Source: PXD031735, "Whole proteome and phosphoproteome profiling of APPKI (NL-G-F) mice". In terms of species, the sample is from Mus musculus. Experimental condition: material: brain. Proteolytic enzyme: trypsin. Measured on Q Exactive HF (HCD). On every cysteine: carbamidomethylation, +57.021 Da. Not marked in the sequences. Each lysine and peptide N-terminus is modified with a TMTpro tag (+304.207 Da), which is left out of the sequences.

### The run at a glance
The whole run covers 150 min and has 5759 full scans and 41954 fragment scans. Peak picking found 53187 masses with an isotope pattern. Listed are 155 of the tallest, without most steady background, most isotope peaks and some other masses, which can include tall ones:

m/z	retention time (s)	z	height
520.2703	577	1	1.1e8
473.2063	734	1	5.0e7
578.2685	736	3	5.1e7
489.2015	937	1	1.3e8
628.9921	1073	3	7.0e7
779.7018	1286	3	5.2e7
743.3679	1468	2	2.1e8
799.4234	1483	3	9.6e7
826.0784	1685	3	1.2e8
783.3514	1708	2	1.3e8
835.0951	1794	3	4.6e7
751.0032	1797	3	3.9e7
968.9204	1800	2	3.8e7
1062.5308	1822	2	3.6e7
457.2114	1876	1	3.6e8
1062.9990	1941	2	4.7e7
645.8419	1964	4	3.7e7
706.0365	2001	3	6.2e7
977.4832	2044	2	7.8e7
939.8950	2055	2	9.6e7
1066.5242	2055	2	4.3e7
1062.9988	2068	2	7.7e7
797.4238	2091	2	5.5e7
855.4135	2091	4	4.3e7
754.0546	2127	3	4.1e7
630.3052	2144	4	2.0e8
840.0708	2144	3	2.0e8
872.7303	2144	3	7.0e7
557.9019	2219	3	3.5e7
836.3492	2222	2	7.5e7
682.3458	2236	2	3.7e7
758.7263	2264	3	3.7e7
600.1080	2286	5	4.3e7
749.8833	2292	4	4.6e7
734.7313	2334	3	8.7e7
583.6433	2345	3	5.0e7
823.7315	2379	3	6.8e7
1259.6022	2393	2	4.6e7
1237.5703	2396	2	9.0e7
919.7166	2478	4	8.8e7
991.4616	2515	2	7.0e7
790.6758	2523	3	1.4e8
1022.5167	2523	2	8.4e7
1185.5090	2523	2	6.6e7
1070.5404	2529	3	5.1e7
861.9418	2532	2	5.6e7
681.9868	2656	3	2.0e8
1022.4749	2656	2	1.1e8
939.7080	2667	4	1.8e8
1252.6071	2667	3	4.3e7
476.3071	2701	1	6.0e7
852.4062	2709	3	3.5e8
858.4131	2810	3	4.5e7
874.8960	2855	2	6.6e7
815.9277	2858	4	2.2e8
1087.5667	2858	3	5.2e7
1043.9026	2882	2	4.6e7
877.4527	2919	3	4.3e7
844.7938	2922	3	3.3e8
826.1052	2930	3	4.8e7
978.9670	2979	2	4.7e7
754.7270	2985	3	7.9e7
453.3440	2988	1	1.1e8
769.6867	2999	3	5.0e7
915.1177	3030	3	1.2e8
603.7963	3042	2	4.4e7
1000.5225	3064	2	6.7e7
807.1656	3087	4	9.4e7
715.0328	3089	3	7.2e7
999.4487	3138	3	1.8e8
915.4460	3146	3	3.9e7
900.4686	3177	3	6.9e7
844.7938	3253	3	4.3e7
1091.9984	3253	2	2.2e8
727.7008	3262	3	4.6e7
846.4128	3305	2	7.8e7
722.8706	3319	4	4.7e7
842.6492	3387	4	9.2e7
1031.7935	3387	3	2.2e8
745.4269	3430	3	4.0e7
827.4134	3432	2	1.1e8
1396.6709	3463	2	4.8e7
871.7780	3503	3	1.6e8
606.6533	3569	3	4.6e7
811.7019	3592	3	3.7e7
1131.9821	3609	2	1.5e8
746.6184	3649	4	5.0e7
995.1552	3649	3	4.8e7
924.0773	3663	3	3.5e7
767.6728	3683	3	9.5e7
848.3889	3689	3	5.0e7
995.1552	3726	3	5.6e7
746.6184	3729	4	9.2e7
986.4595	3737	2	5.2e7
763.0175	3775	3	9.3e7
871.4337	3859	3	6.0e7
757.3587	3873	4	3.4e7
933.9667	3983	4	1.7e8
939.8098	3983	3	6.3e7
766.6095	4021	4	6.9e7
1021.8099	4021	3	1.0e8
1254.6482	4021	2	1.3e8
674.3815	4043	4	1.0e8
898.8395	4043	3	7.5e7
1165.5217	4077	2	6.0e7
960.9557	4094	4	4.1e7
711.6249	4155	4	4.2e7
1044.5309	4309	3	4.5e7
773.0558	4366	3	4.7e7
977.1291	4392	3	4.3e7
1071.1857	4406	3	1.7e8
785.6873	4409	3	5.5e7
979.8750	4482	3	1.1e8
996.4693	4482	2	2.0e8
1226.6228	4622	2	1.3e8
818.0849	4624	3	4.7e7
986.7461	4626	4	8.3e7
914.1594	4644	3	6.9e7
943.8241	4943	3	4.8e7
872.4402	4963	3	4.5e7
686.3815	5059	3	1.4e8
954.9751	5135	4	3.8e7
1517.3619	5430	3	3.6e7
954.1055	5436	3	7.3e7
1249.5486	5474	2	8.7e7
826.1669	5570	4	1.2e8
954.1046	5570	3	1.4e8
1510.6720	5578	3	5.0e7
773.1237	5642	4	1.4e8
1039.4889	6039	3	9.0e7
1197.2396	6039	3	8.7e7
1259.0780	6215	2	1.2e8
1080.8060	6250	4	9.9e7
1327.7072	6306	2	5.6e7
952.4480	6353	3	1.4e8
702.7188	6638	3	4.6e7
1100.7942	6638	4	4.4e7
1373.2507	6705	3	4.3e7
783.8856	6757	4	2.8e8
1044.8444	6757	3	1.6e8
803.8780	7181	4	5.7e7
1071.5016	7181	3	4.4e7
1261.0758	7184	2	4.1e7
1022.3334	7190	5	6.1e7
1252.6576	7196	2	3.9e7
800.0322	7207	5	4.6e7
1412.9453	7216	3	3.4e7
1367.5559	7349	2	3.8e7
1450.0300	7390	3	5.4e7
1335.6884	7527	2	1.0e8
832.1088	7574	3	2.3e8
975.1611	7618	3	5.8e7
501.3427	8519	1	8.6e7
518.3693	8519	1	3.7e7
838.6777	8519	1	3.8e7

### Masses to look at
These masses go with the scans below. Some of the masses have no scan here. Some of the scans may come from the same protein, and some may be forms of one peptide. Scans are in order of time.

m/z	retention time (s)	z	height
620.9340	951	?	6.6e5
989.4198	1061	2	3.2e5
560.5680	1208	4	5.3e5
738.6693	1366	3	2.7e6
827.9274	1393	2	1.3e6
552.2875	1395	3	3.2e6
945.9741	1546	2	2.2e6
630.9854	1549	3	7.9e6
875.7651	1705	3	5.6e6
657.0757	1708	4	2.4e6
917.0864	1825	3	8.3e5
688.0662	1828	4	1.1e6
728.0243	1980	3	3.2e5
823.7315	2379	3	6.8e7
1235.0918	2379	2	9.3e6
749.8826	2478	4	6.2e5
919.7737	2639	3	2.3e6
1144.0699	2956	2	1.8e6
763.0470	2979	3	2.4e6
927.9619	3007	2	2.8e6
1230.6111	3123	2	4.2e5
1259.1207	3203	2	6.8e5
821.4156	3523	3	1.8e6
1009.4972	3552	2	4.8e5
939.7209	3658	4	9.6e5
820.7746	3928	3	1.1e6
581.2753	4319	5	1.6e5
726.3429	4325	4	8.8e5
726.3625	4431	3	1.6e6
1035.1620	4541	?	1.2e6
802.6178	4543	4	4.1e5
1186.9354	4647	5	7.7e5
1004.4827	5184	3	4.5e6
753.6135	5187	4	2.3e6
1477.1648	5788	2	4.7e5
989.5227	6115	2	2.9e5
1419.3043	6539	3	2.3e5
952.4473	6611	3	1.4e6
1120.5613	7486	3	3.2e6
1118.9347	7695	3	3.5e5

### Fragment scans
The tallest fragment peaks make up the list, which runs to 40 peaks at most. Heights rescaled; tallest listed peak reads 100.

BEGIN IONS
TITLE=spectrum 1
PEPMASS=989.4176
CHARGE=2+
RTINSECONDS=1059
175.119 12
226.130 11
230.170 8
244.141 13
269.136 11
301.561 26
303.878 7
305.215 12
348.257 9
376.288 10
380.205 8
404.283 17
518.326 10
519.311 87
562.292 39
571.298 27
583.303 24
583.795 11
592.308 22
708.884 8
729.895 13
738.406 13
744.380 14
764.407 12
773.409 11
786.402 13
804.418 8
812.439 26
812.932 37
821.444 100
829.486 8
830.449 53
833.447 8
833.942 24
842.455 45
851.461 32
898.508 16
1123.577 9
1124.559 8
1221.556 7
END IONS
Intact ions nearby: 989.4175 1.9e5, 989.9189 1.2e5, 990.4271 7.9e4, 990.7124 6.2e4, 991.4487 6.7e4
Possible identities:
1. VDGPRS[Phospho]PS[Phospho]YGRS[Phospho]R (0.50)
2. VDGPRS[Phospho]PSY[Phospho]GRS[Phospho]R (0.25)
3. VDGPRS[Phospho]PS[Phospho]Y[Phospho]GRSR (0.15)
4. VDGPRSPS[Phospho]Y[Phospho]GRS[Phospho]R (0.05)
Too few site-determining ions to place the modification firmly.
Source protein: Serine/arginine-rich splicing factor 1 (Srsf1, Q6PDM2)
Assigned peaks, taking the likeliest candidate:
m/z 175.119: y1
m/z 244.141: y2-H3PO4
m/z 305.215: whole tag
m/z 376.288: a1
m/z 404.283: b1
m/z 519.311: b2
m/z 829.486: b5
m/z 898.508: b6-H3PO4

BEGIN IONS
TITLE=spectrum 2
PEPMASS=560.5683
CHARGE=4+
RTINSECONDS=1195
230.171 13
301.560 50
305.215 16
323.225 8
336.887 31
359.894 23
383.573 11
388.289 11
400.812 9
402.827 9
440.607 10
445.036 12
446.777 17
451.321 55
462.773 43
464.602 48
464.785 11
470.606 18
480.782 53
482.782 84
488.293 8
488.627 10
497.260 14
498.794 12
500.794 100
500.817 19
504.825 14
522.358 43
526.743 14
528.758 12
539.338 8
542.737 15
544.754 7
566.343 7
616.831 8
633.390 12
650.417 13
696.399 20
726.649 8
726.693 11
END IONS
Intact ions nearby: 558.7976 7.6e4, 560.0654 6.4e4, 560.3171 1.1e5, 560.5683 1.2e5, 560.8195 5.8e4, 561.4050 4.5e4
Possible identities:
1. RKDS[Phospho]AQDVQAK with an M+1 precursor (0.99)
Source protein: Protein flightless-1 homolog (Flii, Q9JJ28)
Assigned peaks:
m/z 305.215: whole tag
m/z 336.887: b3+++
m/z 451.321: y1
m/z 497.260: b7+++
m/z 504.825: b3++
m/z 522.358: y2
m/z 539.338: b4-H3PO4++
m/z 633.390: y3-NH3
m/z 650.417: y3
m/z 696.399: b7-H3PO4++

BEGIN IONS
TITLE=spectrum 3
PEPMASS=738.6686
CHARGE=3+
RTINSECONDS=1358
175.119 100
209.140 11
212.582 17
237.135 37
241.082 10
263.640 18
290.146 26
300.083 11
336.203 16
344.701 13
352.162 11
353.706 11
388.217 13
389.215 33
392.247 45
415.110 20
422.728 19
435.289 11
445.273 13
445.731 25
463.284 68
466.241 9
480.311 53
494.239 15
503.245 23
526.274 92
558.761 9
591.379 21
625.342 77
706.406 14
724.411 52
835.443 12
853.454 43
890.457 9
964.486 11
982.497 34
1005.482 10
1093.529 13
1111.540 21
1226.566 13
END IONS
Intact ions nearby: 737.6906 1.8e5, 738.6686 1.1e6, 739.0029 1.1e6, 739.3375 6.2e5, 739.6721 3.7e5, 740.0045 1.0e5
Possible identities:
1. ASYAS[Phospho]TDQPSWM[Oxidation]ELAR with an M+1 precursor (0.20)
2. ASY[Phospho]ASTDQPSWM[Oxidation]ELAR with an M+1 precursor (0.10)
3. ASYAST[Phospho]DQPSWM[Oxidation]ELAR with an M+1 precursor (0.05)
Too few site-determining ions to place the modification firmly.
Source protein: Capping protein inhibiting regulator of actin like (Cracdl, E9Q3M9), if the peptide is right
Assigned peaks, taking the likeliest candidate:
m/z 175.119: y1
m/z 435.289: a2
m/z 445.273: b2-H2O
m/z 463.284: b2
m/z 494.239: y8-H2O++
m/z 503.245: y8++
m/z 558.761: y9-NH3++
m/z 982.497: b7-H3PO4
m/z 1005.482: y8

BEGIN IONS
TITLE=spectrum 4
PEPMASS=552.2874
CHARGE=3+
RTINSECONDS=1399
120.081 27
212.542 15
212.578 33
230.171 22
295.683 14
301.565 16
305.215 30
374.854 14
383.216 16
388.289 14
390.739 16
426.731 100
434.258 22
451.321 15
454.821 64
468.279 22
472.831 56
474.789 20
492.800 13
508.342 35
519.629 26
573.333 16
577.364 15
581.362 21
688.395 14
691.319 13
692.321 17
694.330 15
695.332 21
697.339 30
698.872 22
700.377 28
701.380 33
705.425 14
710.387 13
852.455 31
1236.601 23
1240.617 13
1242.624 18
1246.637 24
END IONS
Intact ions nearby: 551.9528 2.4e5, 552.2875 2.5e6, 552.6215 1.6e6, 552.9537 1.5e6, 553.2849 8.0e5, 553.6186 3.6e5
Possible identities:
1. ERFDQS[Phospho]GK (0.99)
Source protein: Tubulin polymerization-promoting protein (Tppp, Q7TQD2)
Assigned peaks:
m/z 120.081: F immonium
m/z 295.683: b2++
m/z 305.215: whole tag
m/z 426.731: b4++
m/z 434.258: b1
m/z 451.321: y1
m/z 508.342: y2
m/z 519.629: p-H3PO4+++
m/z 573.333: b2-NH3
m/z 577.364: y3-H3PO4
m/z 705.425: y4-H3PO4
m/z 852.455: b4

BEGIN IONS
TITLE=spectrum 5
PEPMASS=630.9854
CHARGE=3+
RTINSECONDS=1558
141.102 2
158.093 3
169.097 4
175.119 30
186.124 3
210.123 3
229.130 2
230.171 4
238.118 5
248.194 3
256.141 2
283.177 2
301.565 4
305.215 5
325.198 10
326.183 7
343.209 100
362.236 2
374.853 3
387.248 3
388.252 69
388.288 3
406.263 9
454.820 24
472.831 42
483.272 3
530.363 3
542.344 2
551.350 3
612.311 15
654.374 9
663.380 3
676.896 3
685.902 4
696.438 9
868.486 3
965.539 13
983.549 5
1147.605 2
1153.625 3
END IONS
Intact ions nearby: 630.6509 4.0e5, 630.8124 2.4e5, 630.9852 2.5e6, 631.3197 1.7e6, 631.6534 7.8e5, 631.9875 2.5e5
Possible identities:
1. T[Phospho]PPKS[Phospho]PGDPAR (0.90)
Source protein: Tubulin polymerization-promoting protein (Tppp, Q7TQD2)
Assigned peaks:
m/z 158.093: y1-NH3
m/z 175.119: y1
m/z 229.130: y2-NH3
m/z 305.215: whole tag
m/z 325.198: y3-H2O
m/z 326.183: y3-NH3
m/z 343.209: y3
m/z 612.311: y6
m/z 654.374: y10-H3PO4++

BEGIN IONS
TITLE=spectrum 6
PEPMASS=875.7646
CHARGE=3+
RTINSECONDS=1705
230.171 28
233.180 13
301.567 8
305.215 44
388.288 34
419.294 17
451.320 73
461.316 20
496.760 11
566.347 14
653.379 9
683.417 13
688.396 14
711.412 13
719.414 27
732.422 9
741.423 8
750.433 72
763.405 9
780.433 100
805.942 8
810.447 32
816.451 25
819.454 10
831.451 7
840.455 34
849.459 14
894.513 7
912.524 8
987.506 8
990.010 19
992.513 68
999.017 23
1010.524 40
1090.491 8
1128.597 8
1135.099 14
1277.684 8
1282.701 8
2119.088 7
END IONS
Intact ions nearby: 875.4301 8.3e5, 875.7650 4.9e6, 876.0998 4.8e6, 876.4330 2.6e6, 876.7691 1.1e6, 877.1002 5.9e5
Possible identities:
1. RSYS[Phospho]PDGKES[Phospho]PSDK (0.98)
Source protein: Matrin-3 (Matr3, Q8K310)
Assigned peaks:
m/z 305.215: whole tag
m/z 451.320: y1
m/z 461.316: b1
m/z 496.760: b6-H3PO4++
m/z 566.347: y2
m/z 653.379: y3
m/z 683.417: a3
m/z 711.412: b3
m/z 719.414: y8-H3PO4++
m/z 732.422: y4-H2O
m/z 741.423: b8-H3PO4++
m/z 750.433: y4
m/z 780.433: b4-H3PO4
m/z 805.942: b9-H3PO4++
m/z 819.454: y5-H3PO4
m/z 831.451: internal PDGKE
m/z 992.513: b6-H3PO4
m/z 1090.491: b6

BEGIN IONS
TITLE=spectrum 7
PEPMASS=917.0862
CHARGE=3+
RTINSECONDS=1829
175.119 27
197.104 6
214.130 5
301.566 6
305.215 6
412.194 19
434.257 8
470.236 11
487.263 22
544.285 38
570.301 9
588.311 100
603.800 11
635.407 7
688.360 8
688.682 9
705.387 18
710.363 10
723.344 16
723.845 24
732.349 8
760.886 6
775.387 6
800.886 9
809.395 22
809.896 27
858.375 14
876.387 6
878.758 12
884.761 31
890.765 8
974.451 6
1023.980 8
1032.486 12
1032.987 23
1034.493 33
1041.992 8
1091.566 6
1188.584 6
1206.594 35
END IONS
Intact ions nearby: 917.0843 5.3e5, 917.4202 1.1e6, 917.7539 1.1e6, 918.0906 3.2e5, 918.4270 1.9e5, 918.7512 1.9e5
Possible identities:
1. ERDSGLEDGRES[Phospho]PSFDTPSQR (0.90)
Source protein: Sodium-driven chloride bicarbonate exchanger (Slc4a10, Q5DTL9)
Assigned peaks:
m/z 175.119: y1
m/z 214.130: internal GR
m/z 305.215: whole tag
m/z 434.257: b1
m/z 470.236: y4-NH3
m/z 487.263: y4
m/z 570.301: y5-H2O
m/z 588.311: y5
m/z 603.800: b8++
m/z 688.360: b3-NH3
m/z 705.387: b3
m/z 710.363: b10++
m/z 723.344: y13-H3PO4++
m/z 723.845: y13-H3PO4++ M+1
m/z 775.387: b4-NH3
m/z 809.395: b12-H3PO4++
m/z 809.896: b12-H3PO4++ M+1
m/z 858.375: b12++
m/z 1032.486: b16-H3PO4++
m/z 1032.987: b16-H3PO4++ M+1
m/z 1034.493: y9
m/z 1091.566: b7
m/z 1188.584: b8-H2O
m/z 1206.594: b8

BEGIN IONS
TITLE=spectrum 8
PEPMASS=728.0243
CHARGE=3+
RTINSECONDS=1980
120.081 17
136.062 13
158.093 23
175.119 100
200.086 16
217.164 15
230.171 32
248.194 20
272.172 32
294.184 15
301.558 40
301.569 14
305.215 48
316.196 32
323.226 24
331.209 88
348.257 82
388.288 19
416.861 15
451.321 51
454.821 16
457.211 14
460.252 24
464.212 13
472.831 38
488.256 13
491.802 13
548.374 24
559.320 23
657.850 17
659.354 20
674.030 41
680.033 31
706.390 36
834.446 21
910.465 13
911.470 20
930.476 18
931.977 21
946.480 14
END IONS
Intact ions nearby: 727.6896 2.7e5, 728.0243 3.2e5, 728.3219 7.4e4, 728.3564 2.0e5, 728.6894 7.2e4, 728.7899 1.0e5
Possible identities:
1. RTS[Phospho]M[Oxidation]GGTQQQFVEGVR with an M+1 precursor (0.50)
2. RT[Phospho]SM[Oxidation]GGTQQQFVEGVR with an M+1 precursor (0.25)
3. RTSM[Oxidation]GGT[Phospho]QQQFVEGVR with an M+1 precursor (0.15)
Too few site-determining ions to place the modification firmly.
Source protein: Catenin beta-1 (Ctnnb1, Q02248)
Assigned peaks, taking the likeliest candidate:
m/z 120.081: F immonium
m/z 158.093: y1-NH3
m/z 175.119: y1
m/z 305.215: whole tag
m/z 316.196: b3-H3PO4++
m/z 331.209: y3
m/z 460.252: y4
m/z 559.320: y5
m/z 706.390: y6
m/z 834.446: y7

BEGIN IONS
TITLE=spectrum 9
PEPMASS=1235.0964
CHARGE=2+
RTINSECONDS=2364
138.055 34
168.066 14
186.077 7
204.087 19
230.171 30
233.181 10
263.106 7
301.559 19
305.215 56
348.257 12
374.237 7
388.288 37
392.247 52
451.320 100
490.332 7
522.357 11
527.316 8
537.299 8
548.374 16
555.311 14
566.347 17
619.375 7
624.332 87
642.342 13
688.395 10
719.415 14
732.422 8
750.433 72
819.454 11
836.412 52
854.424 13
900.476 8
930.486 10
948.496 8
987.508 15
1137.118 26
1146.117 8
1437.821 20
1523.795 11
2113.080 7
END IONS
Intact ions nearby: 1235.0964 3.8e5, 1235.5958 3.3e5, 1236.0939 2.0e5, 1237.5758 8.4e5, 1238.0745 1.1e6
Against scan 6, this peptide measures about 156.09 Da lighter. Shared peaks include that scan's y1, y2 and y4. Shifted by that mass: scan 6's b3 to 555.311 (b2 here).
Possible identities:
1. SYS[Phospho]PDGKES[Phospho]PSDK (0.99)
Source protein: Matrin-3 (Matr3, Q8K310)
Assigned peaks:
m/z 305.215: whole tag
m/z 392.247: b1
m/z 451.320: y1
m/z 490.332: internal GK
m/z 527.316: a2
m/z 537.299: b2-H2O
m/z 555.311: b2
m/z 566.347: y2
m/z 619.375: internal GKE
m/z 624.332: b3-H3PO4
m/z 719.415: y8-H3PO4++
m/z 732.422: y4-H2O
m/z 750.433: y4
m/z 819.454: y5-H3PO4
m/z 836.412: b5-H3PO4
m/z 948.496: y6-H3PO4
m/z 1437.821: y8-H3PO4

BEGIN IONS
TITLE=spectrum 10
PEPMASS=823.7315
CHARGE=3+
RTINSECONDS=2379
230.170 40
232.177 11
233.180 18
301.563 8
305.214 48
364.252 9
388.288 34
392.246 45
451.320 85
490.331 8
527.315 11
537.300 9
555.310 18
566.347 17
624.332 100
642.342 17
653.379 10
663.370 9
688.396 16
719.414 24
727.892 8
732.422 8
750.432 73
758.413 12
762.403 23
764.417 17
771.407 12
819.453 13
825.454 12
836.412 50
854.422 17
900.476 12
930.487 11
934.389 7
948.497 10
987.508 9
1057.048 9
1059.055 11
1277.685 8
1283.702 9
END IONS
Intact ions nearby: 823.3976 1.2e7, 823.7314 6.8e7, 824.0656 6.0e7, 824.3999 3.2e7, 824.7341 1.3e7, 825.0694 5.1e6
Same neutral mass as scan 9, at another charge and at about the same time. Shared peaks include that scan's b1, b2, y1, y2 and y4.
Possible identities:
1. SYS[Phospho]PDGKES[Phospho]PSDK (0.99)
Source protein: Matrin-3 (Matr3, Q8K310)
Assigned peaks:
m/z 305.214: whole tag
m/z 364.252: a1
m/z 392.246: b1
m/z 451.320: y1
m/z 490.331: internal GK
m/z 527.315: a2
m/z 537.300: b2-H2O
m/z 555.310: b2
m/z 566.347: y2
m/z 624.332: b3-H3PO4
m/z 653.379: y3
m/z 663.370: b7-H3PO4++
m/z 719.414: y8-H3PO4++
m/z 727.892: b8-H3PO4++
m/z 732.422: y4-H2O
m/z 750.432: y4
m/z 819.453: y5-H3PO4
m/z 825.454: y10-H3PO4++
m/z 836.412: b5-H3PO4
m/z 934.389: b5
m/z 948.497: y6-H3PO4

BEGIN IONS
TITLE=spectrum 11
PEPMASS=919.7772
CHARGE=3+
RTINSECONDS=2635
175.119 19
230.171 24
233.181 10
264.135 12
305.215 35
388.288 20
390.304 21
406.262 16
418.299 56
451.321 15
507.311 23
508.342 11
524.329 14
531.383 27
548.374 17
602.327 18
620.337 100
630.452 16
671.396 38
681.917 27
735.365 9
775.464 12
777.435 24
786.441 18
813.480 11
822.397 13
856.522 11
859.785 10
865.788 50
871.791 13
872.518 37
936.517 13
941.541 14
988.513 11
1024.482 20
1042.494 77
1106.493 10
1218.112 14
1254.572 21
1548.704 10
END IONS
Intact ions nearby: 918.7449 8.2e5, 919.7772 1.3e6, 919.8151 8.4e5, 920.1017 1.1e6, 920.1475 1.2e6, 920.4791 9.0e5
Possible identities:
1. ILVSSSRPQS[Phospho]PDHM[Oxidation]SDASISSR (0.80)
Source protein: Capping protein inhibiting regulator of actin like (Cracdl, E9Q3M9), if the peptide is right
Assigned peaks:
m/z 175.119: y1
m/z 305.215: whole tag
m/z 390.304: a1
m/z 418.299: b1
m/z 524.329: b7++
m/z 531.383: b2
m/z 602.327: y6-H2O
m/z 620.337: y6
m/z 630.452: b3
m/z 671.396: b10-H3PO4++
m/z 735.365: y7
m/z 777.435: b12-H3PO4++
m/z 822.397: y8
m/z 1042.494: y10-CH4SO
m/z 1106.493: y10
m/z 1254.572: y12-CH4SO

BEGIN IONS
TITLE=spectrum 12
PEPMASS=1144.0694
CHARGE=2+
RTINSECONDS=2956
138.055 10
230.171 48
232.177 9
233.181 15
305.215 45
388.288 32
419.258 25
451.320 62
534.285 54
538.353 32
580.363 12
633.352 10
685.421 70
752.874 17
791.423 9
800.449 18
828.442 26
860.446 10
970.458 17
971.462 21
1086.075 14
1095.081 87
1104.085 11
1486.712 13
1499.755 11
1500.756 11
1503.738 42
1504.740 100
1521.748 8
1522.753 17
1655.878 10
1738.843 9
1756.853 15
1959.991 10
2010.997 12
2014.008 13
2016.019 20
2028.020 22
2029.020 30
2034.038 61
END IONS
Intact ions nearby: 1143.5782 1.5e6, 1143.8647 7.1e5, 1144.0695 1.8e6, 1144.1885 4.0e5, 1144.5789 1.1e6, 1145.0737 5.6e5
Possible identities:
1. NDVS[Phospho]RENSTVDFSK with an M+1 precursor (0.55)
2. NDVSRENS[Phospho]TVDFSK with an M+1 precursor (0.25)
3. NDVSRENST[Phospho]VDFSK with an M+1 precursor (0.15)
Too few site-determining ions to place the modification firmly.
Source protein: Sodium-driven chloride bicarbonate exchanger (Slc4a10, Q5DTL9)
Assigned peaks, taking the likeliest candidate:
m/z 305.215: whole tag
m/z 419.258: b1
m/z 451.320: y1
m/z 534.285: b2
m/z 538.353: y2
m/z 633.352: b3
m/z 685.421: y3
m/z 800.449: y4
m/z 1503.738: b11-H3PO4
m/z 1504.740: b11-H3PO4 M+1

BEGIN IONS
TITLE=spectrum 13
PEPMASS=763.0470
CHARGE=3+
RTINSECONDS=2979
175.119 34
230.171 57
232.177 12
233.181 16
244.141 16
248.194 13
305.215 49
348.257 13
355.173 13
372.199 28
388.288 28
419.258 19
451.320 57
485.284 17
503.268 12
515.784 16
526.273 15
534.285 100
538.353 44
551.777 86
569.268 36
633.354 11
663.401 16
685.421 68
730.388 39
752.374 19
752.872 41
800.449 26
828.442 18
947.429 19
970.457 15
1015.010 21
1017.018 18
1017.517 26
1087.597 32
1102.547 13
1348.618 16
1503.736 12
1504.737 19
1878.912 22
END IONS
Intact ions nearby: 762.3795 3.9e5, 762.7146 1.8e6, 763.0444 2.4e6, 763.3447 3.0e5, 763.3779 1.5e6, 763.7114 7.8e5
Possible identities:
1. NDVSRENST[Phospho]VDFSK with an M+1 precursor (0.50)
2. NDVSRENS[Phospho]TVDFSK with an M+1 precursor (0.40)
3. NDVS[Phospho]RENSTVDFSK with an M+1 precursor (0.10)
Too few site-determining ions to place the modification firmly.
Source protein: Sodium-driven chloride bicarbonate exchanger (Slc4a10, Q5DTL9)
Assigned peaks, taking the likeliest candidate:
m/z 244.141: internal SR
m/z 305.215: whole tag
m/z 419.258: b1
m/z 451.320: y1
m/z 503.268: b6++
m/z 534.285: b2
m/z 538.353: y2
m/z 551.777: b7-NH3++
m/z 633.354: b3
m/z 685.421: y3
m/z 752.374: b11-H3PO4++
m/z 752.872: b11-H3PO4++ M+1
m/z 800.449: y4
m/z 1102.547: b7-NH3
m/z 1503.736: b11-H3PO4
m/z 1504.737: b11-H3PO4 M+1

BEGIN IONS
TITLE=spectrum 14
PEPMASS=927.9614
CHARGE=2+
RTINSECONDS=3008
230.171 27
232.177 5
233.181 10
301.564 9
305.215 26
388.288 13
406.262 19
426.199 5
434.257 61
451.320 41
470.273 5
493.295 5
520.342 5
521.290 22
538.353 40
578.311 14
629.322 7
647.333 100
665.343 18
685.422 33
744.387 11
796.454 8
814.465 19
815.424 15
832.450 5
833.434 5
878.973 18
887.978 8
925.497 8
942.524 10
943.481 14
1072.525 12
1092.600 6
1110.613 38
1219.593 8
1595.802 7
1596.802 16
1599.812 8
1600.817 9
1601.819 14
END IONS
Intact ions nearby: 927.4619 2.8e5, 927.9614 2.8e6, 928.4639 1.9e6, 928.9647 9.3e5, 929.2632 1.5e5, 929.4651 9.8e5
Possible identities:
1. ESGS[Phospho]PAQEFSK (0.99)
Source protein: Protein PRRC2B (Prrc2b, Q7TPM1)
Assigned peaks:
m/z 305.215: whole tag
m/z 406.262: a1
m/z 426.199: internal PAQE
m/z 434.257: b1
m/z 451.320: y1
m/z 493.295: a2
m/z 520.342: y2-H2O
m/z 521.290: b2
m/z 538.353: y2
m/z 578.311: b3
m/z 647.333: b4-H3PO4
m/z 685.422: y3
m/z 744.387: b5-H3PO4
m/z 796.454: y4-H2O
m/z 814.465: y4
m/z 815.424: b6-H3PO4
m/z 878.973: p-H3PO4++
m/z 925.497: y5-NH3
m/z 942.524: y5
m/z 943.481: b7-H3PO4
m/z 1072.525: b8-H3PO4
m/z 1092.600: y7-H2O
m/z 1110.613: y7
m/z 1219.593: b9-H3PO4

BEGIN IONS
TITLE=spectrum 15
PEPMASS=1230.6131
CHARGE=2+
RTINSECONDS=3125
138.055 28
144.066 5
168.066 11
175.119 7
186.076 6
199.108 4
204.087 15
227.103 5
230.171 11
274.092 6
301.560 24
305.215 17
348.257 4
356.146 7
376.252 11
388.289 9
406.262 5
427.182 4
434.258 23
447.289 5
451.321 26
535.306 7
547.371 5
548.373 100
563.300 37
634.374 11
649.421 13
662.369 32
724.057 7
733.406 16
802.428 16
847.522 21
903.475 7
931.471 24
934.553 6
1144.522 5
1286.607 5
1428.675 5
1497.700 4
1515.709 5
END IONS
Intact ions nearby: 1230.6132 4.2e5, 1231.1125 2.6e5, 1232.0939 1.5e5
Possible identities:
1. EEVAS[Phospho]EPEEAASPTTPK (0.99)
Source protein: Nucleolar protein 56 (Nop56, Q9D6Z1)
Assigned peaks:
m/z 199.108: internal PT
m/z 227.103: internal EP
m/z 305.215: whole tag
m/z 356.146: internal EPE
m/z 406.262: a1
m/z 427.182: internal PEEA
m/z 434.258: b1
m/z 451.321: y1
m/z 535.306: a2
m/z 548.373: y2
m/z 563.300: b2
m/z 634.374: a3
m/z 649.421: y3
m/z 662.369: b3
m/z 733.406: b4
m/z 802.428: b5-H3PO4
m/z 847.522: y5
m/z 931.471: b6-H3PO4
m/z 934.553: y6
m/z 1286.607: b9-H3PO4
m/z 1428.675: b11-H3PO4
m/z 1515.709: b12-H3PO4

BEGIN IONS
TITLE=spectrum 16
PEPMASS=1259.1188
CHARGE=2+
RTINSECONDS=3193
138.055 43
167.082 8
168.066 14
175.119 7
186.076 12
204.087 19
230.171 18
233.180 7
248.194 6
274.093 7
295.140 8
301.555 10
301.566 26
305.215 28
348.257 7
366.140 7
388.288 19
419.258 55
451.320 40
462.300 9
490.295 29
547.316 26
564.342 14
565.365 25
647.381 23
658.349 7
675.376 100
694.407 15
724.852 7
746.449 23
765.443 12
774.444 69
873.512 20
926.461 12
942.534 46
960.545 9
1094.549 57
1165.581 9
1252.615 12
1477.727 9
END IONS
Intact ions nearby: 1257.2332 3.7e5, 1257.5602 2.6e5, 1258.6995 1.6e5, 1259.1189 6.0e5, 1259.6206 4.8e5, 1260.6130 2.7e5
Possible identities:
1. NAGQVVSPQS[Phospho]APACAEN[Deamidated]K (0.55)
2. NAGQVVSPQ[Deamidated]S[Phospho]APACAENK (0.25)
3. NAGQVVSPQS[Phospho]APACAENK with an M+1 precursor (0.05)
Either deamidation, or the instrument picked a heavier isotope.
Source protein: Sodium-driven chloride bicarbonate exchanger (Slc4a10, Q5DTL9)
Assigned peaks, taking the likeliest candidate:
m/z 305.215: whole tag
m/z 419.258: b1
m/z 451.320: y1
m/z 462.300: a2
m/z 490.295: b2
m/z 547.316: b3
m/z 647.381: a4
m/z 658.349: b4-NH3
m/z 675.376: b4
m/z 746.449: a5
m/z 774.444: b5
m/z 873.512: b6
m/z 926.461: y5
m/z 942.534: b7-H2O
m/z 960.545: b7
m/z 1094.549: y7
m/z 1165.581: y8

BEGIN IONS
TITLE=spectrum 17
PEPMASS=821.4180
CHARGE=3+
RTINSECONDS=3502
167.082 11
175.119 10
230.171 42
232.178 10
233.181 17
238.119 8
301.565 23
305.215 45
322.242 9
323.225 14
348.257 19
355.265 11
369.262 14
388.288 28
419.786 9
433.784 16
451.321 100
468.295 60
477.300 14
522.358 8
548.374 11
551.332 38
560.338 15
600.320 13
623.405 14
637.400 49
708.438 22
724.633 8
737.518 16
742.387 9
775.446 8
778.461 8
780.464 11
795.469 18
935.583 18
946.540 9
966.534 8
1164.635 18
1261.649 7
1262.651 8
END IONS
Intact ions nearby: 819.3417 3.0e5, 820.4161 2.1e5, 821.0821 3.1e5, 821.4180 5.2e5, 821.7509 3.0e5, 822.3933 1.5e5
Possible identities:
1. KES[Phospho]PS[Phospho]PTGNSAWK with an M+1 precursor (0.98)
Source protein: Capping protein inhibiting regulator of actin like (Cracdl, E9Q3M9)
Assigned peaks:
m/z 305.215: whole tag
m/z 369.262: b1++
m/z 433.784: b2++
m/z 451.321: y1
m/z 468.295: b3-H3PO4++
m/z 600.320: b5-H3PO4++
m/z 637.400: y2
m/z 708.438: y3
m/z 737.518: b1
m/z 795.469: y4
m/z 935.583: b3-H3PO4
m/z 966.534: y6
m/z 1164.635: y8

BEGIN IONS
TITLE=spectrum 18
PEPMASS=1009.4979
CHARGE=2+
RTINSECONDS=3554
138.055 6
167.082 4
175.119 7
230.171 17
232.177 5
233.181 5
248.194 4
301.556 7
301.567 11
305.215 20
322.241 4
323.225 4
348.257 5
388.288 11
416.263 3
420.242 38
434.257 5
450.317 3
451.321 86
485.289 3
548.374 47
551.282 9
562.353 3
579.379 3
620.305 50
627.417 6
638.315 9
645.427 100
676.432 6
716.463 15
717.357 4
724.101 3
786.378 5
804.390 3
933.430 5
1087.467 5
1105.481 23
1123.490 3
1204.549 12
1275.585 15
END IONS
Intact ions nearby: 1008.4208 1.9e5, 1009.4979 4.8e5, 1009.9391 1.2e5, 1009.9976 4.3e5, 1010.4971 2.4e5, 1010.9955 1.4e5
Possible identities:
1. DMSPS[Phospho]EGDVAPPK (0.50)
2. DMS[Phospho]PSEGDVAPPK (0.50)
Too few site-determining ions to place the modification firmly.
Source protein: Capping protein inhibiting regulator of actin like (Cracdl, E9Q3M9)
Assigned peaks, taking the likeliest candidate:
m/z 305.215: whole tag
m/z 420.242: b1
m/z 451.321: y1
m/z 485.289: y7-H2O++
m/z 548.374: y2
m/z 551.282: b2
m/z 620.305: b3-H2O
m/z 627.417: y3-H2O
m/z 638.315: b3
m/z 645.427: y3
m/z 716.463: y4
m/z 717.357: b4-H2O
m/z 804.390: b5-H3PO4
m/z 933.430: b6-H3PO4
m/z 1105.481: b8-H3PO4
m/z 1204.549: b9-H3PO4
m/z 1275.585: b10-H3PO4

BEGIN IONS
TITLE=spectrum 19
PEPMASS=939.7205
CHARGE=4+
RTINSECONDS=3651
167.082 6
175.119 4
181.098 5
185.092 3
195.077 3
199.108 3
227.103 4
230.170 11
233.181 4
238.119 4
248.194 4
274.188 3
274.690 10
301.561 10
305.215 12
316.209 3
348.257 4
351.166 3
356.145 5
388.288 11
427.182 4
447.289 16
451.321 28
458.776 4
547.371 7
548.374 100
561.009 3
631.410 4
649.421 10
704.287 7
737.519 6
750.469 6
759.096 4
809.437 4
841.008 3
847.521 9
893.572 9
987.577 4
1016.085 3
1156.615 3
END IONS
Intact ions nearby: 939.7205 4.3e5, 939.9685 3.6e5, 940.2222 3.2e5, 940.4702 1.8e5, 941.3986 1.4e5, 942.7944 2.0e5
Relative to scan 15, this peptide measures about 1295.64 Da heavier. Recurring here: that scan's y1, y2, y3 and y5.
Possible identities:
1. KSS[Phospho]PKEEVAS[Phospho]EPEEAAS[Phospho]PTTPK (0.85)
2. KS[Phospho]SPKEEVAS[Phospho]EPEEAAS[Phospho]PTTPK (0.10)
Too few site-determining ions to place the modification firmly.
Source protein: Nucleolar protein 56 (Nop56, Q9D6Z1)
Assigned peaks, taking the likeliest candidate:
m/z 181.098: internal PT-H2O
m/z 199.108: internal PT
m/z 227.103: internal EP
m/z 274.690: y2++
m/z 305.215: whole tag
m/z 316.209: y3-H2O++
m/z 356.145: internal EPE
m/z 427.182: internal PEEA
m/z 447.289: b3-H3PO4++
m/z 451.321: y1
m/z 458.776: y6-H3PO4++
m/z 548.374: y2
m/z 631.410: y3-H2O
m/z 649.421: y3
m/z 737.519: b1
m/z 750.469: y4
m/z 841.008: b7-H3PO4++
m/z 847.521: y5
m/z 893.572: b3-H3PO4
m/z 987.577: y7-H3PO4

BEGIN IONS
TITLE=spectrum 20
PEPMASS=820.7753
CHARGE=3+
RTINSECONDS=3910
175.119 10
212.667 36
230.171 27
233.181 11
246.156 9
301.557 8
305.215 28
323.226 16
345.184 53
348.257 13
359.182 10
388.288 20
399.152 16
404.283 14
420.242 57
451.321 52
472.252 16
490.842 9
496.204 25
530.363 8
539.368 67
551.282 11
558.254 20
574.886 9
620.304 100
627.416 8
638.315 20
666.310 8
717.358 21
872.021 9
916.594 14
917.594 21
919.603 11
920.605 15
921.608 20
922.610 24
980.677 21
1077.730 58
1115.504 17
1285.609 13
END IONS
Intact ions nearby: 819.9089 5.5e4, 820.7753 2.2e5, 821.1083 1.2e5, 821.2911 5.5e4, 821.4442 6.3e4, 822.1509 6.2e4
Possible identities:
1. DMS[Phospho]PPEGDVAPPKK (0.99)
Source protein: Capping protein inhibiting regulator of actin like (Cracdl, E9Q3M9)
Assigned peaks:
m/z 305.215: whole tag
m/z 399.152: internal PEGD
m/z 420.242: b1
m/z 451.321: y1
m/z 490.842: y3++
m/z 496.204: internal PPEGD
m/z 530.363: internal PK
m/z 539.368: y4++
m/z 551.282: b2
m/z 574.886: y5++
m/z 620.304: b3-H3PO4
m/z 627.416: internal PPK
m/z 717.358: b4-H3PO4
m/z 872.021: y11++
m/z 980.677: y3
m/z 1077.730: y4
m/z 1115.504: b8-H3PO4
m/z 1285.609: b10-H3PO4

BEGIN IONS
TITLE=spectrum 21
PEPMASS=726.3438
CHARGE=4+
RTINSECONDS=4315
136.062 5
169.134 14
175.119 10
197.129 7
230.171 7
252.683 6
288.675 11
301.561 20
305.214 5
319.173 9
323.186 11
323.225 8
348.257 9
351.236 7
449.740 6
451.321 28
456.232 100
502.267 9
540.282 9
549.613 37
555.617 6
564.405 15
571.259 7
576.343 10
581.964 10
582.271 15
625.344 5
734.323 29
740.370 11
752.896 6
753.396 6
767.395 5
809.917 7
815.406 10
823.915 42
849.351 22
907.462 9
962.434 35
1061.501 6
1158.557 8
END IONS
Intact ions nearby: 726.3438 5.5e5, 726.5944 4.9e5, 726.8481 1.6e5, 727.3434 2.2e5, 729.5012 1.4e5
Possible identities:
1. RDS[Phospho]FDDRGPSLNPVLDYDHGSR (0.98)
Source protein: Matrin-3 (Matr3, Q8K310)
Assigned peaks:
m/z 169.134: internal PV-CO
m/z 175.119: y1
m/z 197.129: internal PV
m/z 288.675: b2++
m/z 305.214: whole tag
m/z 319.173: y3
m/z 323.186: b3-H3PO4++
m/z 456.232: y4
m/z 571.259: y5
m/z 576.343: b2
m/z 582.271: b12+++
m/z 734.323: y6
m/z 823.915: b12-H3PO4++
m/z 849.351: y7
m/z 907.462: b5-H3PO4
m/z 962.434: y8
m/z 1061.501: y9
m/z 1158.557: y10

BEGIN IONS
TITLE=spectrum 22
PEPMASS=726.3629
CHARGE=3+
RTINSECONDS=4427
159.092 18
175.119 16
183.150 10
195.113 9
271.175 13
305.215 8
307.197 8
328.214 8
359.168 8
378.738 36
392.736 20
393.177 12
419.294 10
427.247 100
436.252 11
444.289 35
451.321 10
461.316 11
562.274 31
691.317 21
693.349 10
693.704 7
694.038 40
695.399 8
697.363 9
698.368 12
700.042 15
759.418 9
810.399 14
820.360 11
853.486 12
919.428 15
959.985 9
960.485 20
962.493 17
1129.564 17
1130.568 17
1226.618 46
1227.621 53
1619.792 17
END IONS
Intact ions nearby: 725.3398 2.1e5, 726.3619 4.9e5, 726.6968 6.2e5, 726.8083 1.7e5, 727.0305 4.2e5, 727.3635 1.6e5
Possible identities:
1. RPPES[Phospho]PPIVEEWNSR (0.99)
Source protein: RNA guanine-N7 methyltransferase activating subunit (Ramac, Q9CQY2)
Assigned peaks:
m/z 159.092: W immonium
m/z 175.119: y1
m/z 195.113: internal PP
m/z 271.175: b2-NH3++
m/z 305.215: whole tag
m/z 328.214: b3++
m/z 359.168: y3-NH3
m/z 392.736: b4++
m/z 427.247: b5-H3PO4++
m/z 461.316: b1
m/z 562.274: y4
m/z 691.317: y5
m/z 693.704: p-H3PO4+++
m/z 759.418: b11-H3PO4++
m/z 820.360: y6
m/z 853.486: b5-H3PO4
m/z 919.428: y7
m/z 1129.564: y9
m/z 1130.568: y9 M+1
m/z 1226.618: y10
m/z 1227.621: y10 M+1

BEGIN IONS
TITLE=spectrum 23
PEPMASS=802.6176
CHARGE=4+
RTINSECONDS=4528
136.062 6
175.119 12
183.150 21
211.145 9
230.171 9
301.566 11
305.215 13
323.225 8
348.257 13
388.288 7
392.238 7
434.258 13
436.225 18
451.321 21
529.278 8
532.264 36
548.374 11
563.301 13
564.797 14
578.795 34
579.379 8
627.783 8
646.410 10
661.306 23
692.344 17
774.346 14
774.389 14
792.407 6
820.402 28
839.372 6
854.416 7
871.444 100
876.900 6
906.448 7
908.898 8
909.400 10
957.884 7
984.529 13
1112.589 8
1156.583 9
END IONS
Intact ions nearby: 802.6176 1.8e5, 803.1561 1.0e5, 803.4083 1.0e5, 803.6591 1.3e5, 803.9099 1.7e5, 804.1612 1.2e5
Possible identities:
1. EEEQS[Phospho]M[Oxidation]LAM[Oxidation]EDEGTVQLPLEGHYR (0.60)
2. EEEQSM[Oxidation]LAM[Oxidation]EDEGT[Phospho]VQLPLEGHYR (0.30)
Too few site-determining ions to place the modification firmly.
Source protein: Sodium-driven chloride bicarbonate exchanger (Slc4a10, Q5DTL9)
Assigned peaks, taking the likeliest candidate:
m/z 175.119: y1
m/z 183.150: internal LP-CO
m/z 211.145: internal LP
m/z 305.215: whole tag
m/z 434.258: b1
m/z 436.225: y7++
m/z 532.264: y4
m/z 563.301: b2
m/z 661.306: y5
m/z 692.344: b3
m/z 774.389: y6
m/z 792.407: a4
m/z 820.402: b4
m/z 839.372: y21+++
m/z 854.416: y7-NH3
m/z 871.444: y7
m/z 984.529: y8
m/z 1112.589: y9

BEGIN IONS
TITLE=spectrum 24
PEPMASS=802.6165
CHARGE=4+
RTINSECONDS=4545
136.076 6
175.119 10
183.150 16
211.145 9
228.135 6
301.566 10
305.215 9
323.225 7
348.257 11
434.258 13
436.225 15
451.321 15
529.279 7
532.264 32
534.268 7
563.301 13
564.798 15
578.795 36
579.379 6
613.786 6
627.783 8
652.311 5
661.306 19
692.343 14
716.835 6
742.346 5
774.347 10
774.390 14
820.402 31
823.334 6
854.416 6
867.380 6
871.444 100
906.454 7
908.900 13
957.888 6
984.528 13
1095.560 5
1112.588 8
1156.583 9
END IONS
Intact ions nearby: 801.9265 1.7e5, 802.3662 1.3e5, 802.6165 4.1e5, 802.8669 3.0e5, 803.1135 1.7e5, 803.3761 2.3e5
Possible identities:
1. EEEQS[Phospho]M[Oxidation]LAM[Oxidation]EDEGTVQLPLEGHYR (0.65)
2. EEEQSM[Oxidation]LAM[Oxidation]EDEGT[Phospho]VQLPLEGHYR (0.25)
Too few site-determining ions to place the modification firmly.
Source protein: Sodium-driven chloride bicarbonate exchanger (Slc4a10, Q5DTL9)
Assigned peaks, taking the likeliest candidate:
m/z 136.076: Y immonium
m/z 175.119: y1
m/z 183.150: internal LP-CO
m/z 211.145: internal LP
m/z 228.135: internal VQ
m/z 305.215: whole tag
m/z 434.258: b1
m/z 436.225: y7++
m/z 532.264: y4
m/z 534.268: internal PLEGH
m/z 563.301: b2
m/z 661.306: y5
m/z 692.343: b3
m/z 774.390: y6
m/z 820.402: b4
m/z 854.416: y7-NH3
m/z 871.444: y7
m/z 984.528: y8
m/z 1095.560: y9-NH3
m/z 1112.588: y9

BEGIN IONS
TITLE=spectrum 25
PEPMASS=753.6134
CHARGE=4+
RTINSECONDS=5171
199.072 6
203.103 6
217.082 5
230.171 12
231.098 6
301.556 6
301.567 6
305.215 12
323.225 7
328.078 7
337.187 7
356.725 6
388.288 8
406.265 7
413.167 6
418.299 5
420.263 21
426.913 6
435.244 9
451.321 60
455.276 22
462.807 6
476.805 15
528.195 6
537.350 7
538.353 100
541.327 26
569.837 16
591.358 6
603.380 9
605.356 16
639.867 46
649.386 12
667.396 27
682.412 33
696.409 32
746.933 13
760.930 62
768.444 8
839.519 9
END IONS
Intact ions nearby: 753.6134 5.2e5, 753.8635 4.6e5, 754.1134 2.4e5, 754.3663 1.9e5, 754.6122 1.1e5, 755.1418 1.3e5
Possible identities:
1. RQLHIEGAS[Phospho]LELS[Phospho]DDDTESK (0.98)
Source protein: Myosin-10 (Myh10, Q61879)
Assigned peaks:
m/z 199.072: internal DT-H2O
m/z 203.103: internal TE-CO
m/z 217.082: internal DT
m/z 231.098: internal TE
m/z 305.215: whole tag
m/z 420.263: b4++
m/z 451.321: y1
m/z 476.805: b5++
m/z 538.353: y2
m/z 541.327: b6++
m/z 569.837: b7++
m/z 605.356: b8++
m/z 639.867: b9-H3PO4++
m/z 649.386: y3-H2O
m/z 667.396: y3
m/z 696.409: b10-H3PO4++
m/z 760.930: b11-H3PO4++
m/z 768.444: y4
m/z 839.519: b4

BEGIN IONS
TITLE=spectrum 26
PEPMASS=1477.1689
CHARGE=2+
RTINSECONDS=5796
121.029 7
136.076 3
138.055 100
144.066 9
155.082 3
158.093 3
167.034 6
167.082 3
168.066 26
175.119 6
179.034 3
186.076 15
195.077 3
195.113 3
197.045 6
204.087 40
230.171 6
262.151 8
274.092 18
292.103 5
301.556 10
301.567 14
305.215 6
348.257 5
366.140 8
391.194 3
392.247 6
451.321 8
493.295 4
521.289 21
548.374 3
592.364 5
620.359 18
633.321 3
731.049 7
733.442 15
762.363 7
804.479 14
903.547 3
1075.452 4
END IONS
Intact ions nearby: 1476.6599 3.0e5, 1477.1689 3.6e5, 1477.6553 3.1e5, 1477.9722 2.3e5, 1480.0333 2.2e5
Possible identities:
1. SEVIAVEESGPVYDS[Phospho]EDELEESR with an M+1 precursor (0.65)
2. SEVIAVEES[Phospho]GPVYDSEDELEESR with an M+1 precursor (0.15)
3. SEVIAVEESGPVY[Phospho]DSEDELEESR with an M+1 precursor (0.15)
Too few site-determining ions to place the modification firmly.
Source protein: Capping protein inhibiting regulator of actin like (Cracdl, E9Q3M9)
Assigned peaks, taking the likeliest candidate:
m/z 136.076: Y immonium
m/z 158.093: y1-NH3
m/z 175.119: y1
m/z 262.151: y2
m/z 305.215: whole tag
m/z 391.194: y3
m/z 392.247: b1
m/z 493.295: a2
m/z 521.289: b2
m/z 592.364: a3
m/z 620.359: b3
m/z 633.321: y5
m/z 733.442: b4
m/z 762.363: y6
m/z 804.479: b5
m/z 903.547: b6
m/z 1075.452: y9-H3PO4

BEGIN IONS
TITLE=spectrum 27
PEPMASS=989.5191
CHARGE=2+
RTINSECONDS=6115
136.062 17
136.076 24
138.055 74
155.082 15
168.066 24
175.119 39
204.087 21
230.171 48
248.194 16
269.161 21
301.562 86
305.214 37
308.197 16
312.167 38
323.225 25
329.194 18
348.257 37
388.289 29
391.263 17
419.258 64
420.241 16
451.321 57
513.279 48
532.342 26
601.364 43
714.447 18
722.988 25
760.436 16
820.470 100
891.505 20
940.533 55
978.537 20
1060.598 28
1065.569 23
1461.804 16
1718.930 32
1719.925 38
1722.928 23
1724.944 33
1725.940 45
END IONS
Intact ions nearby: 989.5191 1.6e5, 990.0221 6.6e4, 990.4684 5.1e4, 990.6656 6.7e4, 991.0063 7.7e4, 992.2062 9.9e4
Possible identities:
1. NLS[Phospho]LTSSAPPLPSPGR (0.85)
2. NLSLT[Phospho]SSAPPLPSPGR (0.10)
Too few site-determining ions to place the modification firmly.
Source protein: WAS/WASL-interacting protein family member 1 (Wipf1, Q8K1I7)
Assigned peaks, taking the likeliest candidate:
m/z 155.082: internal PG
m/z 175.119: y1
m/z 305.214: whole tag
m/z 308.197: internal PPL
m/z 312.167: y3-NH3
m/z 329.194: y3
m/z 391.263: a1
m/z 419.258: b1
m/z 513.279: y5
m/z 532.342: b2
m/z 601.364: b3-H3PO4
m/z 714.447: b4-H3PO4
m/z 820.470: y8
m/z 891.505: y9
m/z 940.533: p-H3PO4++
m/z 978.537: y10
m/z 1060.598: b8-H3PO4
m/z 1065.569: y11
m/z 1461.804: y15-H3PO4

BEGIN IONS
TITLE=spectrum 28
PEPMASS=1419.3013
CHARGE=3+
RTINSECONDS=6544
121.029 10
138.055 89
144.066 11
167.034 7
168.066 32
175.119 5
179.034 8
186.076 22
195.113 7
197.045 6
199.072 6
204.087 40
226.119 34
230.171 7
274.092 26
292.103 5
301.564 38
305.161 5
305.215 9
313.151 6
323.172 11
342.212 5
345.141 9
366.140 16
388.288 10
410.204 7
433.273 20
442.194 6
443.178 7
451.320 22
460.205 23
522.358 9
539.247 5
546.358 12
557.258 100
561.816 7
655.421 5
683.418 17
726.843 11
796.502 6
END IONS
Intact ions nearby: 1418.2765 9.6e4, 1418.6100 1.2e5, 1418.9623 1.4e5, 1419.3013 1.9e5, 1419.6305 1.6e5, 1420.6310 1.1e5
Possible identities:
1. QLHIEGAS[Phospho]LELSDDDTESKTS[Phospho]DVNDTQPPQSE with an M+2 precursor (0.10)
2. QLHIEGAS[Phospho]LELS[Phospho]DDDTESKTSDVNDTQPPQSE with an M+2 precursor (0.10)
3. QLHIEGAS[Phospho]LELSDDDTES[Phospho]KTSDVNDTQPPQSE with an M+2 precursor (0.10)
4. QLHIEGAS[Phospho]LELSDDDT[Phospho]ESKTSDVNDTQPPQSE with an M+2 precursor (0.05)
Too few site-determining ions to place the modification firmly.
Source protein: Myosin-10 (Myh10, Q61879), if the peptide is right
Assigned peaks, taking the likeliest candidate:
m/z 305.215: whole tag
m/z 313.151: internal PQS
m/z 323.172: internal QPP
m/z 342.212: b3++
m/z 345.141: y3-H2O
m/z 410.204: internal PPQS
m/z 433.273: b1
m/z 442.194: y4-H2O
m/z 443.178: y4-NH3
m/z 460.205: y4
m/z 539.247: y5-H2O
m/z 546.358: b2
m/z 557.258: y5
m/z 561.816: b8-H3PO4++
m/z 655.421: a3
m/z 683.418: b3
m/z 796.502: b4

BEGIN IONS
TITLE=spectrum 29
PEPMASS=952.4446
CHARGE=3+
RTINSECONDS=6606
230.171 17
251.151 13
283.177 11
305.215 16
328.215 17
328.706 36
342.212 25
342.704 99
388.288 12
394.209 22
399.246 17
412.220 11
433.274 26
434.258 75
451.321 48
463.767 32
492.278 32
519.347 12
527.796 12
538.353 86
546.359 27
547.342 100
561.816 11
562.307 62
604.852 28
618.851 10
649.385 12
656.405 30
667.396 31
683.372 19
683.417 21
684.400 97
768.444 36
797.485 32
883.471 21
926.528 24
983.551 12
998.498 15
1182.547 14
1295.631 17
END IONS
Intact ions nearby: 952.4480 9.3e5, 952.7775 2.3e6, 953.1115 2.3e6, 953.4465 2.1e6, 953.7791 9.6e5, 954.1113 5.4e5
Against scan 25, this peptide measures about 156.11 Da lighter. Shared peaks include scan 25's y1, y2, y3 and y4. Shifted by that mass, divided by the ion's charge: scan 25's b4 to 683.417 (b3 here), b4++ to 342.212 (b3++ here).
Possible identities:
1. QLHIEGAS[Phospho]LELS[Phospho]DDDTESK (0.99)
Source protein: Myosin-10 (Myh10, Q61879)
Assigned peaks:
m/z 305.215: whole tag
m/z 342.212: b3++
m/z 433.274: b1
m/z 451.321: y1
m/z 538.353: y2
m/z 546.359: b2
m/z 561.816: b8-H3PO4++
m/z 649.385: y3-H2O
m/z 667.396: y3
m/z 683.417: b3
m/z 768.444: y4
m/z 883.471: y5
m/z 998.498: y6
m/z 1182.547: y8-H3PO4
m/z 1295.631: y9-H3PO4

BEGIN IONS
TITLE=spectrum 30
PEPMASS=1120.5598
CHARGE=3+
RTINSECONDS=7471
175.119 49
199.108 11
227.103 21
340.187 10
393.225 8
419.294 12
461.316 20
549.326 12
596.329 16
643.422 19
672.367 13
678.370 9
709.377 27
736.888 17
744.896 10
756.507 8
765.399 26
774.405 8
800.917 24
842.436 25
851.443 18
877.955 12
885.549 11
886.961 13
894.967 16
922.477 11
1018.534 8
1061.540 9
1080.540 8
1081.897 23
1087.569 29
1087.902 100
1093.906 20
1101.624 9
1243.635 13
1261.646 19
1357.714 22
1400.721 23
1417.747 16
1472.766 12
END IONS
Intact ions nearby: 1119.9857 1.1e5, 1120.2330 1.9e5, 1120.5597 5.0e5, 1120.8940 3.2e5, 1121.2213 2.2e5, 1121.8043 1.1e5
Possible identities:
1. RLS[Phospho]LESEGANEGATAAPELSALEEAFRR with an M+1 precursor (0.95)
Source protein: Tubulin polymerization-promoting protein (Tppp, Q7TQD2)
Assigned peaks:
m/z 175.119: y1
m/z 199.108: internal PE-CO
m/z 227.103: internal PE
m/z 340.187: internal PEL
m/z 461.316: b1
m/z 549.326: y4
m/z 596.329: y10++
m/z 643.422: b3-H3PO4
m/z 672.367: b10-H3PO4++
m/z 678.370: y5
m/z 709.377: y12++
m/z 736.888: b11-H3PO4++
m/z 744.896: y13++
m/z 756.507: b4-H3PO4
m/z 765.399: b12-H3PO4++
m/z 800.917: b13-H3PO4++
m/z 851.443: b14-H3PO4++
m/z 885.549: b5-H3PO4
m/z 886.961: b15-H3PO4++
m/z 894.967: y17++
m/z 922.477: b16-H3PO4++
m/z 1061.540: y9-NH3
m/z 1080.540: y21++
m/z 1087.569: p-H3PO4+++
m/z 1087.902: p-H3PO4+++ M+1
m/z 1101.624: b7-H3PO4
m/z 1400.721: y12-NH3
m/z 1417.747: y12
m/z 1472.766: b11-H3PO4

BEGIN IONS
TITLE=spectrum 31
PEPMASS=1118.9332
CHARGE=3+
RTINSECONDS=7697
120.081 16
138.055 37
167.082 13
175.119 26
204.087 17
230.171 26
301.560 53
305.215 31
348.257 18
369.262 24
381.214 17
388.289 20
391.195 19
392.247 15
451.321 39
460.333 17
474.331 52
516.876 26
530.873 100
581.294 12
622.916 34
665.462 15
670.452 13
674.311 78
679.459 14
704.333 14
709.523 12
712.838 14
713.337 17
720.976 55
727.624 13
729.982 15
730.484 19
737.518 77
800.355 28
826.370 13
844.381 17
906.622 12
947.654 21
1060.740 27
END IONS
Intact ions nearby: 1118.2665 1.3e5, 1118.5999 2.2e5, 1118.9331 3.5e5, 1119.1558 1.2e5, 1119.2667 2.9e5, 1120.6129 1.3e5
Possible identities:
1. KPLLPSLTLPYPPTGLDTS[Phospho]PGESER with an M+1 precursor (0.80)
2. KPLLPSLTLPYPPTGLDT[Phospho]SPGESER with an M+1 precursor (0.10)
Too few site-determining ions to place the modification firmly.
Source protein: Capping protein inhibiting regulator of actin like (Cracdl, E9Q3M9)
Assigned peaks, taking the likeliest candidate:
m/z 175.119: y1
m/z 305.215: whole tag
m/z 369.262: b1++
m/z 391.195: y3
m/z 474.331: b3++
m/z 530.873: b4++
m/z 581.294: internal PPTGLD
m/z 622.916: b6++
m/z 670.452: b7-H2O++
m/z 674.311: y6
m/z 679.459: b7++
m/z 709.523: a1
m/z 712.838: y14-H3PO4++
m/z 713.337: y14-H3PO4++ M+1
m/z 720.976: b8-H2O++
m/z 729.982: b8++
m/z 730.484: b8++ M+1
m/z 737.518: b1
m/z 844.381: y8-H3PO4
m/z 947.654: b3
m/z 1060.740: b4

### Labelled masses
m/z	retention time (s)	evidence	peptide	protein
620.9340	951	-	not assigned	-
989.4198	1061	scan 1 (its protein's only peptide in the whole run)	VDGPRS[Phospho]PS[Phospho]YGRS[Phospho]R (site uncertain)	Srsf1 (rests on one peptide)
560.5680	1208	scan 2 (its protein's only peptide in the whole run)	RKDS[Phospho]AQDVQAK with an M+1 precursor	Flii (rests on one peptide)
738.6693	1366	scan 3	ASYAS[Phospho]TDQPSWM[Oxidation]ELAR with an M+1 precursor (only a guess)	Cracdl, if the peptide is right
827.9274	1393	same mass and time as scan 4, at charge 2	ERFDQS[Phospho]GK	Tppp
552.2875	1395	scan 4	ERFDQS[Phospho]GK	Tppp
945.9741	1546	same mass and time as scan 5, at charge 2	T[Phospho]PPKS[Phospho]PGDPAR	Tppp
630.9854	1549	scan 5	T[Phospho]PPKS[Phospho]PGDPAR	Tppp
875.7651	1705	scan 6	RSYS[Phospho]PDGKES[Phospho]PSDK	Matr3
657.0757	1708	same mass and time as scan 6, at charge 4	RSYS[Phospho]PDGKES[Phospho]PSDK	Matr3
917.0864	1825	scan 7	ERDSGLEDGRES[Phospho]PSFDTPSQR	Slc4a10
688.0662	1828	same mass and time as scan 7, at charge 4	ERDSGLEDGRES[Phospho]PSFDTPSQR	Slc4a10
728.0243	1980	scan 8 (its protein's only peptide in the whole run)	RTS[Phospho]M[Oxidation]GGTQQQFVEGVR with an M+1 precursor (site uncertain)	Ctnnb1 (rests on one peptide)
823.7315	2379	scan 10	SYS[Phospho]PDGKES[Phospho]PSDK	Matr3
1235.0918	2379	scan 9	SYS[Phospho]PDGKES[Phospho]PSDK	Matr3
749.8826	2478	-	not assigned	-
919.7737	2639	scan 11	ILVSSSRPQS[Phospho]PDHM[Oxidation]SDASISSR (uncertain)	Cracdl, if the peptide is right
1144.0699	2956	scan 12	NDVS[Phospho]RENSTVDFSK with an M+1 precursor (site uncertain)	Slc4a10
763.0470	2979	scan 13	NDVSRENST[Phospho]VDFSK with an M+1 precursor (site uncertain)	Slc4a10
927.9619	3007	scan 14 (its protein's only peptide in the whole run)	ESGS[Phospho]PAQEFSK	Prrc2b (rests on one peptide)
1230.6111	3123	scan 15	EEVAS[Phospho]EPEEAASPTTPK	Nop56
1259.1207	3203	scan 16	NAGQVVSPQS[Phospho]APACAEN[Deamidated]K (uncertain)	Slc4a10
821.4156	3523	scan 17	KES[Phospho]PS[Phospho]PTGNSAWK with an M+1 precursor	Cracdl
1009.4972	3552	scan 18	DMSPS[Phospho]EGDVAPPK (site uncertain)	Cracdl
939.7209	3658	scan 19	KSS[Phospho]PKEEVAS[Phospho]EPEEAAS[Phospho]PTTPK (site uncertain)	Nop56
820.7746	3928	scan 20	DMS[Phospho]PPEGDVAPPKK	Cracdl
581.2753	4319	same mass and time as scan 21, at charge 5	RDS[Phospho]FDDRGPSLNPVLDYDHGSR	Matr3
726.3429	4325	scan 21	RDS[Phospho]FDDRGPSLNPVLDYDHGSR	Matr3
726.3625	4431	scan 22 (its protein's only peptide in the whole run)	RPPES[Phospho]PPIVEEWNSR	Ramac (rests on one peptide)
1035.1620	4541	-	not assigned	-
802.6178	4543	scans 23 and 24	EEEQS[Phospho]M[Oxidation]LAM[Oxidation]EDEGTVQLPLEGHYR (site uncertain)	Slc4a10
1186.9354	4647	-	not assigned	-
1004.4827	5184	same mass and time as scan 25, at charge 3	RQLHIEGAS[Phospho]LELS[Phospho]DDDTESK	Myh10
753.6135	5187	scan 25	RQLHIEGAS[Phospho]LELS[Phospho]DDDTESK	Myh10
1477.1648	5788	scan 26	SEVIAVEESGPVYDS[Phospho]EDELEESR with an M+1 precursor (site uncertain)	Cracdl
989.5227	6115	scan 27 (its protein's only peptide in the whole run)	NLS[Phospho]LTSSAPPLPSPGR (site uncertain)	Wipf1 (rests on one peptide)
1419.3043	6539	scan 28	QLHIEGAS[Phospho]LELSDDDTESKTS[Phospho]DVNDTQPPQSE with an M+2 precursor (only a guess)	Myh10, if the peptide is right
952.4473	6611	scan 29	QLHIEGAS[Phospho]LELS[Phospho]DDDTESK	Myh10
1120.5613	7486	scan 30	RLS[Phospho]LESEGANEGATAAPELSALEEAFRR with an M+1 precursor	Tppp
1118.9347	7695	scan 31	KPLLPSLTLPYPPTGLDTS[Phospho]PGESER with an M+1 precursor (site uncertain)	Cracdl

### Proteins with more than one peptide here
- Scans 4, 5 and 30: 3 peptides of Tubulin polymerization-promoting protein (Tppp, Q7TQD2). These scans cover residues 15-25, 29-56 and 177-184 of its 218 residues.
- Scans 6, 9, 10 and 21: 3 peptides of Matrin-3 (Matr3, Q8K310). These scans cover residues 186-207 and 595-608 of its 846 residues.
- Scans 7, 12, 13, 16, 23 and 24: 4 peptides of Sodium-driven chloride bicarbonate exchanger (Slc4a10, Q5DTL9). These scans cover residues 78-98, 255-286 and 1053-1076 of its 1118 residues.
- Scans 15 and 19: 2 peptides of Nucleolar protein 56 (Nop56, Q9D6Z1). These scans cover residues 527-548 of its 580 residues.
- Scans 17, 18, 20, 26 and 31: 5 peptides of Capping protein inhibiting regulator of actin like (Cracdl, E9Q3M9). These scans cover residues 43-55, 61-83, 505-518, 568-580 and 974-998 of its 1175 residues. Scans 3 and 11 may belong here too.
- Scans 25 and 29: 2 peptides of Myosin-10 (Myh10, Q61879). These scans cover residues 1944-1963 of its 1976 residues. Scan 28 may belong here too.